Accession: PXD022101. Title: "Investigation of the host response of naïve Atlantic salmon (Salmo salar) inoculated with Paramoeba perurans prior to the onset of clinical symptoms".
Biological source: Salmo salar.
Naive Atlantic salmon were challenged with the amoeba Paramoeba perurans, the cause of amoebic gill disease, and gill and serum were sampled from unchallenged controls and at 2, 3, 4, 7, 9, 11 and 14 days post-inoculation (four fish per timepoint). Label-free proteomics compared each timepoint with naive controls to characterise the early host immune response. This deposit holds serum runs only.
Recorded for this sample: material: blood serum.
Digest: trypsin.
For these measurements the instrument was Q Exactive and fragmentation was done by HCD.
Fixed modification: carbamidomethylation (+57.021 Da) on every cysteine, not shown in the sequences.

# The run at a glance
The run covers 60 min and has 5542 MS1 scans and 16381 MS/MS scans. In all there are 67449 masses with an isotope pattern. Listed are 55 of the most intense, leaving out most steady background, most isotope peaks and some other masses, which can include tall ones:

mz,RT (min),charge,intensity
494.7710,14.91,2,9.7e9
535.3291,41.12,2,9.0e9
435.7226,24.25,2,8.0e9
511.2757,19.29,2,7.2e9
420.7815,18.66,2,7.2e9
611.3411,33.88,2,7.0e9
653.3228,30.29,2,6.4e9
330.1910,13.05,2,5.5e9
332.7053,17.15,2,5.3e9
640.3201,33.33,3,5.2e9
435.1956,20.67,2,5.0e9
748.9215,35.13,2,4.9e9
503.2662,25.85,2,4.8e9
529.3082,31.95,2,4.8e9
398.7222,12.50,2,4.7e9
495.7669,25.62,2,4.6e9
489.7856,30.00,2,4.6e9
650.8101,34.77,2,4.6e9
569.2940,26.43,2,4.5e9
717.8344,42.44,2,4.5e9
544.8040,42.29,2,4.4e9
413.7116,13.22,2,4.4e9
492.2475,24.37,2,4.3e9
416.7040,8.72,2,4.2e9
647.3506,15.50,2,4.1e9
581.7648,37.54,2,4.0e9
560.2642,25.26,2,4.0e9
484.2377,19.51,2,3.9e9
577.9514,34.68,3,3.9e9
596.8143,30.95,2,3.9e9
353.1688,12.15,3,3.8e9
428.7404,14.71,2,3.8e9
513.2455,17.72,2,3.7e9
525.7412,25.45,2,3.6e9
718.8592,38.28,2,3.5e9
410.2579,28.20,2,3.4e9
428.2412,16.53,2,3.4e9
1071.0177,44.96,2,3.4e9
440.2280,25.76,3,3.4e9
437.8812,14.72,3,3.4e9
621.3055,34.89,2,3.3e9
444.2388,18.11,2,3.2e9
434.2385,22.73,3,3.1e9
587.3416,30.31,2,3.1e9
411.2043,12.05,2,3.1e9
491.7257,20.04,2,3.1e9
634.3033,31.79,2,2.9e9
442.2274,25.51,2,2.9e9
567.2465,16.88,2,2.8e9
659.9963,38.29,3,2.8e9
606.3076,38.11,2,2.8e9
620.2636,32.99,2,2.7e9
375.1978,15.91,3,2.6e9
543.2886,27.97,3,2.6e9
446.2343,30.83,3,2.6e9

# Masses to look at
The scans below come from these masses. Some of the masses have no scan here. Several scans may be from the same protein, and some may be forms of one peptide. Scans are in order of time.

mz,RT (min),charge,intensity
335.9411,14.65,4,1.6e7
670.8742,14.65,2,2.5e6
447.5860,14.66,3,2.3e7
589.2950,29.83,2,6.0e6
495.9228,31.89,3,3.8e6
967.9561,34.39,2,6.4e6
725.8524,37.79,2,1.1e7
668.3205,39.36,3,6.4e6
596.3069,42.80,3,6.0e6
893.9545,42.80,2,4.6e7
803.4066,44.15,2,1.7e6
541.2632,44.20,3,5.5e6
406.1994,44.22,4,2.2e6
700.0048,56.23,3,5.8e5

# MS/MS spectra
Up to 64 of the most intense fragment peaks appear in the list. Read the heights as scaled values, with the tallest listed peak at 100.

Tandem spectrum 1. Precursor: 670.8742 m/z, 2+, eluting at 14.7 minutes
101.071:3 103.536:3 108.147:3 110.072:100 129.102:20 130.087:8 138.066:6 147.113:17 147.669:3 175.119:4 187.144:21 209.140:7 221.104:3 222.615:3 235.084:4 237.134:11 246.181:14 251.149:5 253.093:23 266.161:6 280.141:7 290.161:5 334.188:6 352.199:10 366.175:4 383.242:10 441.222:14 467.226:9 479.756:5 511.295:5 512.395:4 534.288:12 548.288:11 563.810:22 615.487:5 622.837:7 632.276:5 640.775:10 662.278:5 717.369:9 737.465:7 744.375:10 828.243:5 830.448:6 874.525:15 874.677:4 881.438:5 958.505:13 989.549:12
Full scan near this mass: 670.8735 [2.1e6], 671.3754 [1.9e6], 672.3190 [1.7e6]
Assignment: TLHDHLLQHVK (very strong)
Ion assignments: 101.071 = immonium Q | 110.072 = immonium H | 129.102 = y1-H2O | 130.087 = y1-NH3 | 147.113 = y1 | 187.144 = a2 | 209.140 = internal HV-CO | 237.134 = internal HV | 246.181 = y2 | 251.149 = internal LH | 253.093 = internal HD | 334.188 = b3-H2O | 352.199 = b3 | 366.175 = internal LHD | 383.242 = y3 | 467.226 = b4 | 479.756 = b8 2+ | 511.295 = y4 | 548.288 = b9 2+ | 563.810 = y9 2+ | 717.369 = b6 | 737.465 = y6 | 830.448 = b7 | 874.525 = y7 | 958.505 = b8 | 989.549 = y8

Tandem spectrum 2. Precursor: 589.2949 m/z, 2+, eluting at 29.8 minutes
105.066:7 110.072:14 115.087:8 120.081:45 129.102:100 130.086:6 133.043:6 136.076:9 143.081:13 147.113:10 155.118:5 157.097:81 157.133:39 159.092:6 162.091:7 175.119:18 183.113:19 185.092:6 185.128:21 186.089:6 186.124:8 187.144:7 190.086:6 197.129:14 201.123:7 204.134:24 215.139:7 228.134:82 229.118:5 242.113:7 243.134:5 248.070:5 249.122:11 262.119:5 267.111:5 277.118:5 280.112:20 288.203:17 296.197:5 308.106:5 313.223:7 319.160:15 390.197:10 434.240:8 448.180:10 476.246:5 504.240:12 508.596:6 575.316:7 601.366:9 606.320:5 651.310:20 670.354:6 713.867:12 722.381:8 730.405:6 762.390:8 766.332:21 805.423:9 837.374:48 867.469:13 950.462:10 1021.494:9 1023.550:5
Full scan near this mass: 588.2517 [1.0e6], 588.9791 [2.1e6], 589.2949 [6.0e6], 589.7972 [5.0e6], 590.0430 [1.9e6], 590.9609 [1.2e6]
Assignment: GVALADFNADGK (very strong)
Ion assignments: 120.081 = immonium F | 129.102 = a2 | 130.086 = y1-NH3 | 147.113 = y1 | 157.097 = b2 | 157.133 = internal AL-CO | 185.128 = internal AL | 186.089 = internal NA | 186.124 = y2-H2O | 204.134 = y2 | 228.134 = b3 | 262.119 = internal FN | 319.160 = y3 | 390.197 = y4 | 448.180 = internal ADFN | 504.240 = y5 | 651.310 = y6 | 766.332 = y7 | 837.374 = y8 | 950.462 = y9 | 1021.494 = y10
Likely co-fragmented peptide: AAVPSGASTGVHEALELR (3+, m/z 588.98): 143.081 = b2 | 175.119 = y1 | 288.203 = y2 | 601.366 = y5 | 730.405 = y6 | 867.469 = y7 | 1023.550 = y9

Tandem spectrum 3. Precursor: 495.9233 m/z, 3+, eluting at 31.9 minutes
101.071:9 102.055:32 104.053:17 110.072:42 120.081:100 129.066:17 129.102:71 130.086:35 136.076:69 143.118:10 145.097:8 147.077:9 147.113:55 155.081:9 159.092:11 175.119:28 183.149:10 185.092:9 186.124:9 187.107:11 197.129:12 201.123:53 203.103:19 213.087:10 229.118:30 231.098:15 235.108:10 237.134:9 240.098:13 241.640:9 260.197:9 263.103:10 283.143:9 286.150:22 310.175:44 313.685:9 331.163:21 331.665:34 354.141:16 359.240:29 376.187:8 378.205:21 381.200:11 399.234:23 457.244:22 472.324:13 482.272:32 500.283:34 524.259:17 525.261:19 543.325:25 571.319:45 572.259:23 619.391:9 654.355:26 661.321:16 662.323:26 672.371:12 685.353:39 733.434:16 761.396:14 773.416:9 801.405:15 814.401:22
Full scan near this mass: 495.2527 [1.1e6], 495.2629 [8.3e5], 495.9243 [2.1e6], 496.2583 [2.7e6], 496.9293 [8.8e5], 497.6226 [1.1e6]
Assignment: RELTATELDFYK (very strong)
Ion assignments: 102.055 = immonium E | 120.081 = immonium F | 129.102 = y1-H2O | 130.086 = y1-NH3 | 136.076 = immonium Y | 147.077 = y2-NH3 2+ | 147.113 = y1 | 201.123 = internal LD-CO | 203.103 = internal TE-CO | 213.087 = internal TE-H2O | 229.118 = internal LD | 231.098 = internal TE | 235.108 = internal DF-CO | 241.640 = b4-H2O 2+ | 263.103 = internal DF | 286.150 = b2 | 310.175 = y2 | 376.187 = internal LDF | 399.234 = b3 | 457.244 = y3 | 482.272 = b4-H2O | 500.283 = b4 | 543.325 = a5 | 571.319 = b5 | 654.355 = b6-H2O | 661.321 = b11-H2O 2+ | 672.371 = b6 | 685.353 = y5 | 773.416 = a7 | 801.405 = b7 | 814.401 = y6

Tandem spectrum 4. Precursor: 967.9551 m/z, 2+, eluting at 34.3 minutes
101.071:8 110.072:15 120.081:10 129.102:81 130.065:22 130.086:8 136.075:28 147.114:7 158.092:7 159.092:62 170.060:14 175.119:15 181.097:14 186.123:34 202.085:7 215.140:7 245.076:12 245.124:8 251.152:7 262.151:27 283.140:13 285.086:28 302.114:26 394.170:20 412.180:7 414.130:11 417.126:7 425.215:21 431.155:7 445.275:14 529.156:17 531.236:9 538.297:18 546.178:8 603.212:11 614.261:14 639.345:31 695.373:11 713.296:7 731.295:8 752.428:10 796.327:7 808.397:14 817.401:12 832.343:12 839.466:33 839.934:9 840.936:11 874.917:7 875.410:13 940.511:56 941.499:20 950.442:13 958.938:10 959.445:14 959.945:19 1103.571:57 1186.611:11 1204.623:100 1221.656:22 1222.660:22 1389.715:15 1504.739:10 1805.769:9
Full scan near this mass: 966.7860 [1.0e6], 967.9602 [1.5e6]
Assignment: WDEDGKTYTSLTLYSR (very strong)
Ion assignments: 136.075 = immonium Y | 158.092 = y1-NH3 | 159.092 = immonium W | 175.119 = y1 | 186.123 = internal GK | 215.140 = internal LT | 245.076 = internal DE | 245.124 = y2-NH3 | 262.151 = y2 | 302.114 = b2 | 417.126 = internal DEDG | 425.215 = y3 | 431.155 = b3 | 538.297 = y4 | 546.178 = b4 | 603.212 = b5 | 639.345 = y5 | 695.373 = y12 2+ | 713.296 = b6-H2O | 731.295 = b6 | 752.428 = y6 | 808.397 = y14-H2O 2+ | 817.401 = y14 2+ | 832.343 = b7 | 839.466 = y7 | 874.917 = y15 2+ | 940.511 = y8 | 958.938 = parent-H2O 2+ | 959.445 = parent-NH3 2+ | 959.945 = parent-NH3 2+ 13C | 1103.571 = y9 | 1186.611 = y10-H2O | 1204.623 = y10 | 1389.715 = y12 | 1504.739 = y13

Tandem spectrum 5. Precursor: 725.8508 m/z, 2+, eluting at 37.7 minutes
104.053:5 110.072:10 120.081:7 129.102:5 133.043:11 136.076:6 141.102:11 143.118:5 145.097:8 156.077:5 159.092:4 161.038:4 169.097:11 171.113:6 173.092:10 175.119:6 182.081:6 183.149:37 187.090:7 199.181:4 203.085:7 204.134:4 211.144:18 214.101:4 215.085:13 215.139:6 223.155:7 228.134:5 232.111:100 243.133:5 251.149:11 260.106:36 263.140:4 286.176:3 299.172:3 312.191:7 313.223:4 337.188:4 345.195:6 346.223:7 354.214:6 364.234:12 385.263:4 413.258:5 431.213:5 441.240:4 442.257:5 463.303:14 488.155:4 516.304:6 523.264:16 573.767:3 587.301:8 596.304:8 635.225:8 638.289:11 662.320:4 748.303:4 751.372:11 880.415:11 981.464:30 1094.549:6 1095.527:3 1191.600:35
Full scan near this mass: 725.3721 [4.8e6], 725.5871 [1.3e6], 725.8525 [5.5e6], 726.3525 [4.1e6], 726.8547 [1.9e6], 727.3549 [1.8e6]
Assignment: CVPLTELDSNFR (very strong)
Ion assignments: 120.081 = immonium F | 133.043 = a1 | 175.119 = y1 | 183.149 = internal PL-CO | 211.144 = internal PL | 215.139 = internal LT | 232.111 = a2 | 243.133 = internal EL | 260.106 = b2 | 312.191 = internal PLT | 523.264 = y4 | 587.301 = y10-H2O 2+ | 596.304 = y10 2+ | 638.289 = y5 | 751.372 = y6 | 880.415 = y7 | 981.464 = y8 | 1094.549 = y9 | 1191.600 = y10

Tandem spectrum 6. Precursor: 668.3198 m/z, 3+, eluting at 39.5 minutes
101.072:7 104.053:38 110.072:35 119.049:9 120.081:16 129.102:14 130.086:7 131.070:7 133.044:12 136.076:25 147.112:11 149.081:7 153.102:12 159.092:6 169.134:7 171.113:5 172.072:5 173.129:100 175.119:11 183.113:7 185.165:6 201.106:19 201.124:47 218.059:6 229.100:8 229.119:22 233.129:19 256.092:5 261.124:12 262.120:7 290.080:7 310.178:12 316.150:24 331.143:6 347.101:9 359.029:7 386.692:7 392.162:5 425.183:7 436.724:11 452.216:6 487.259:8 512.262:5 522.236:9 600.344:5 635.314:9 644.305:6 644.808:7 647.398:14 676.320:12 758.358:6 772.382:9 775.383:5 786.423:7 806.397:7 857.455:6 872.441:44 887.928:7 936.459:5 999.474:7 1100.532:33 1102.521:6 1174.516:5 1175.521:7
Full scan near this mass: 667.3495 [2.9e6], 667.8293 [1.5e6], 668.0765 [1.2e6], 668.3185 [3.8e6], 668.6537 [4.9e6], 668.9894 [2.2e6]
Assignment: MPYFNIHPMPVQMNQR (very strong)
Ion assignments: 101.072 = immonium Q | 104.053 = immonium M | 110.072 = immonium H | 120.081 = immonium F | 136.076 = immonium Y | 175.119 = y1 | 201.106 = a2 | 229.100 = b2 | 392.162 = b3 | 425.183 = internal YFN | 436.724 = y7 2+ | 452.216 = b7 2+ | 512.262 = internal FNIH | 522.236 = internal PYFN | 676.320 = y5 | 758.358 = y6-NH3 | 772.382 = internal PYFNIH | 775.383 = y6 | 806.397 = y13 2+ | 872.441 = y7 | 887.928 = y14 2+ | 936.459 = y15 2+ | 1100.532 = y9

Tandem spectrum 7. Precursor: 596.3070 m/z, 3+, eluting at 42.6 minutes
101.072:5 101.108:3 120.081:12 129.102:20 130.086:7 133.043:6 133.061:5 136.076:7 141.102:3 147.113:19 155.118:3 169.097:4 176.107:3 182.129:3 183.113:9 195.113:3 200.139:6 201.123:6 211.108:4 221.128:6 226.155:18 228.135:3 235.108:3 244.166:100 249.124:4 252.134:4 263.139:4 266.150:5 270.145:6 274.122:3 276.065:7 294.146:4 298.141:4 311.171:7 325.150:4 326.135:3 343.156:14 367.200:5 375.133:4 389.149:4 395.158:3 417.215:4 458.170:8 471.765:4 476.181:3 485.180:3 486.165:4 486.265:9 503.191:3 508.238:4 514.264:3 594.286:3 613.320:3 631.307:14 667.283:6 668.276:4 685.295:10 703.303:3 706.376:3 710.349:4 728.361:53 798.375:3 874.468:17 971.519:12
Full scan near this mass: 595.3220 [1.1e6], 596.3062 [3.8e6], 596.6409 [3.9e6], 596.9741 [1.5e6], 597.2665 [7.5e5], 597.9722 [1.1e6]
Assignment: QVDCLSLPPATFVDPK (very strong)
Ion assignments: 101.072 = a1 | 101.108 = immonium K | 120.081 = immonium F | 129.102 = y1-H2O | 130.086 = y1-NH3 | 133.043 = immonium C(cam) | 141.102 = internal PA-CO | 147.113 = y1 | 169.097 = internal PA | 183.113 = internal LS-H2O | 195.113 = internal PP | 200.139 = a2 | 201.123 = internal LS | 211.108 = b2-NH3 | 221.128 = internal TF-CO | 226.155 = y2-H2O | 228.135 = b2 | 244.166 = y2 | 249.124 = internal TF | 252.134 = internal PAT-H2O | 266.150 = internal PPA | 270.145 = internal PAT | 274.122 = internal CL | 276.065 = internal DC | 325.150 = b3-H2O | 326.135 = b3-NH3 | 343.156 = b3 | 367.200 = internal PPAT | 375.133 = internal VDC | 389.149 = internal DCL | 417.215 = internal PATF | 476.181 = internal DCLS | 485.180 = b4-H2O | 486.165 = b4-NH3 | 486.265 = y9 2+ | 503.191 = b4 | 514.264 = internal PPATF | 631.307 = internal PATFVD | 685.295 = b6-H2O | 703.303 = b6 | 706.376 = y6 | 798.375 = b7-H2O | 874.468 = y8 | 971.519 = y9

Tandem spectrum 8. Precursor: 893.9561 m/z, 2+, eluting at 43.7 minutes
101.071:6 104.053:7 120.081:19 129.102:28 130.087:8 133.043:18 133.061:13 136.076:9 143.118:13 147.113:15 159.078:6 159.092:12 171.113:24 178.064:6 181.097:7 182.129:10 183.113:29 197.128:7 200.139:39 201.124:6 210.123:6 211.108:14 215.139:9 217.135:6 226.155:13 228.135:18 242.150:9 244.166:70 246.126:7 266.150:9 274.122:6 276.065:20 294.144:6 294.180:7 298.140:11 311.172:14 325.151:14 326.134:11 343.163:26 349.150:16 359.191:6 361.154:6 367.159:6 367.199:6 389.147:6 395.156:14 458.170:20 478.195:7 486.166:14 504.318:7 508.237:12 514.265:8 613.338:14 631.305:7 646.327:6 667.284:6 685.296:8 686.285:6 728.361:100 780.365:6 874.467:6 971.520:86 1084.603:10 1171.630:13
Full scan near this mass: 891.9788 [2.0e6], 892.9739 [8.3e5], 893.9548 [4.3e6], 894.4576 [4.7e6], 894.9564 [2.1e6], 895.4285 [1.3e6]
The same neutral mass as scan 7, at another charge. Shared peaks include scan 7's b2, b3, y1, y2, y8 and y9.
Assignment: QVDCLSLPPATFVDPK (very strong)
Ion assignments: 101.071 = a1 | 120.081 = immonium F | 129.102 = y1-H2O | 130.087 = y1-NH3 | 133.043 = immonium C(cam) | 147.113 = y1 | 183.113 = internal LS-H2O | 200.139 = a2 | 201.124 = internal LS | 210.123 = b2-H2O | 211.108 = b2-NH3 | 226.155 = y2-H2O | 228.135 = b2 | 244.166 = y2 | 246.126 = internal CL-CO | 266.150 = internal PPA | 274.122 = internal CL | 276.065 = internal DC | 325.151 = b3-H2O | 326.134 = b3-NH3 | 343.163 = b3 | 359.191 = y3 | 361.154 = internal CLS | 367.199 = internal PPAT | 389.147 = internal DCL | 486.166 = b4-NH3 | 514.265 = internal PPATF | 613.338 = internal PPATFV | 631.305 = internal PATFVD | 685.296 = b6-H2O | 686.285 = b6-NH3 | 874.467 = y8 | 971.520 = y9 | 1084.603 = y10 | 1171.630 = y11

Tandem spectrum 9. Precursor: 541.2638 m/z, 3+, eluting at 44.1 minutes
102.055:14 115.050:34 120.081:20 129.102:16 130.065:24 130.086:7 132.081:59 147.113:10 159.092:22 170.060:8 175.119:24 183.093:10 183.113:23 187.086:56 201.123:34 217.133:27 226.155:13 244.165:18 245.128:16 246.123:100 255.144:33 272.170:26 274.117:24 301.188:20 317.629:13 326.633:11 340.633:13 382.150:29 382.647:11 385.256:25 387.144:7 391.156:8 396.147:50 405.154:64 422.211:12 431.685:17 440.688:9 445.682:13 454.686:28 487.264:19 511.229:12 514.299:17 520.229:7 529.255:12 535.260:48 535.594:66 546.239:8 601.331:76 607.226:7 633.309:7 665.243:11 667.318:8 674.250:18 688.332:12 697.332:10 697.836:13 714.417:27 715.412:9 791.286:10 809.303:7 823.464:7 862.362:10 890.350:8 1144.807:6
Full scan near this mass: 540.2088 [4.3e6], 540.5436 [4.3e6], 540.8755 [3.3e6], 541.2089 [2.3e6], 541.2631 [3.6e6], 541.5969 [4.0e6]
Assignment: EVENAVEVISEIPR with a calcium ion in place of two protons (+37.947 Da); the site is not settled (strong)
Ion assignments: 102.055 = a1 | 175.119 = y1 | 201.123 = a2 | 255.144 = y2-NH3 | 272.170 = y2 | 385.256 = y3 | 422.211 = y11 3+ | 514.299 = y4 | 535.260 = parent-H2O 3+ | 535.594 = parent-NH3 3+ | 601.331 = y5 | 688.332 = y12-H2O 2+ | 697.332 = y12 2+ | 697.836 = y12 2+ 13C | 714.417 = y6 | 791.286 = b7-H2O | 809.303 = b7 | 890.350 = b8-H2O

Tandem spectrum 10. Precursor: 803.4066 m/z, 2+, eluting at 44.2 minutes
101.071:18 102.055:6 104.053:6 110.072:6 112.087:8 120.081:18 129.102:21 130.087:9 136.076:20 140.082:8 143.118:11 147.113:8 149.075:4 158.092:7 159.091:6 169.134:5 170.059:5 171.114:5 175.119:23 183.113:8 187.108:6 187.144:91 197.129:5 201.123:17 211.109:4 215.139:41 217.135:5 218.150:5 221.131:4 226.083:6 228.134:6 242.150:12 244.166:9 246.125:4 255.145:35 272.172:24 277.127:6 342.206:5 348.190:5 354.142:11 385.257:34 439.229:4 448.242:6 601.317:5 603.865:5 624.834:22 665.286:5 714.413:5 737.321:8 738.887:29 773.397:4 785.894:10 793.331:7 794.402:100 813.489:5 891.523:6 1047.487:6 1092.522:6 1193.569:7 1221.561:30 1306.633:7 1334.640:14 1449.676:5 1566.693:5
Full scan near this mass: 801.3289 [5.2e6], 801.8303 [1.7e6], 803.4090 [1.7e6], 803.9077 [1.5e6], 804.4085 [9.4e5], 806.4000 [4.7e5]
Assignment: unidentified

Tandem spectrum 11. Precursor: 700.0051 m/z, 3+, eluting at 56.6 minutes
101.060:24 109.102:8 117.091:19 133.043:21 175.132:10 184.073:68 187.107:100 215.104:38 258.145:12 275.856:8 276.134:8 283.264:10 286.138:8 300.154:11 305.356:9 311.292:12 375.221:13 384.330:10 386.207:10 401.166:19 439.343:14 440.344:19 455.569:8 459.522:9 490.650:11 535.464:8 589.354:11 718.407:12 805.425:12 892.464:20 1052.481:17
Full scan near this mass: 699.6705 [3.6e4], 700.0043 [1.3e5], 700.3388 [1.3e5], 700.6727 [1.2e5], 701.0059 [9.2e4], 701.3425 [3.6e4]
Assignment: DVADLFQSAVCSSETLVEK (very strong)
Ion assignments: 133.043 = immonium C(cam) | 187.107 = a2 | 215.104 = b2 | 258.145 = a3 | 276.134 = internal FQ | 286.138 = b3 | 300.154 = internal ADL | 375.221 = y3 | 401.166 = b4 | 589.354 = y5 | 718.407 = y6 | 805.425 = y7 | 892.464 = y8 | 1052.481 = y9

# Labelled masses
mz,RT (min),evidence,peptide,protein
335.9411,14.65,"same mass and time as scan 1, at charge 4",TLHDHLLQHVK,GDH/6PGL endoplasmic bifunctional protein (A0A1S3P282)
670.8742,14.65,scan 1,TLHDHLLQHVK,GDH/6PGL endoplasmic bifunctional protein (A0A1S3P282)
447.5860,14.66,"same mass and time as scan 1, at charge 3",TLHDHLLQHVK,GDH/6PGL endoplasmic bifunctional protein (A0A1S3P282)
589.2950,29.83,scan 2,GVALADFNADGK,Cartilage acidic protein 1 isoform X1 (A0A1S3QEX0)
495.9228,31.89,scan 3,RELTATELDFYK,Uncharacterized protein LOC106573538 (A0A1S3MLN9)
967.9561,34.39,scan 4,WDEDGKTYTSLTLYSR,Uncharacterized protein LOC106573538 (A0A1S3MLN9)
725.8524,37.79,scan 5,CVPLTELDSNFR,GDH/6PGL endoplasmic bifunctional protein (A0A1S3P282)
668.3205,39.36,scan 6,MPYFNIHPMPVQMNQR,GDH/6PGL endoplasmic bifunctional protein (A0A1S3P282)
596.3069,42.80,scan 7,QVDCLSLPPATFVDPK,Uncharacterized protein LOC106573538 (A0A1S3MLN9)
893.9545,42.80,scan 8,QVDCLSLPPATFVDPK,Uncharacterized protein LOC106573538 (A0A1S3MLN9)
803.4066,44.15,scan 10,not assigned,-
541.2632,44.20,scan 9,EVENAVEVISEIPR + a calcium ion in place of two protons (+37.947 Da) (site open),Uncharacterized protein LOC106573538 (A0A1S3MLN9)
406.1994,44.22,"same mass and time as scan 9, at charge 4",EVENAVEVISEIPR with a calcium ion in place of two protons (+37.947 Da) (unlocalised),Uncharacterized protein LOC106573538 (A0A1S3MLN9)
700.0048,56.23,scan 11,DVADLFQSAVCSSETLVEK,alb2 (or a close relative)

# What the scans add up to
- Scans 1, 5 and 6: 3 peptides of GDH/6PGL endoplasmic bifunctional protein (LOC106582765, A0A1S3P282). These scans cover residues 627-665 of its 795 residues.
- Scans 3, 4, 7, 8 and 9: 4 peptides of Uncharacterized protein LOC106573538 (LOC106573538, A0A1S3MLN9). These scans cover residues 144-159, 161-172, 174-189 and 207-220 of its 242 residues.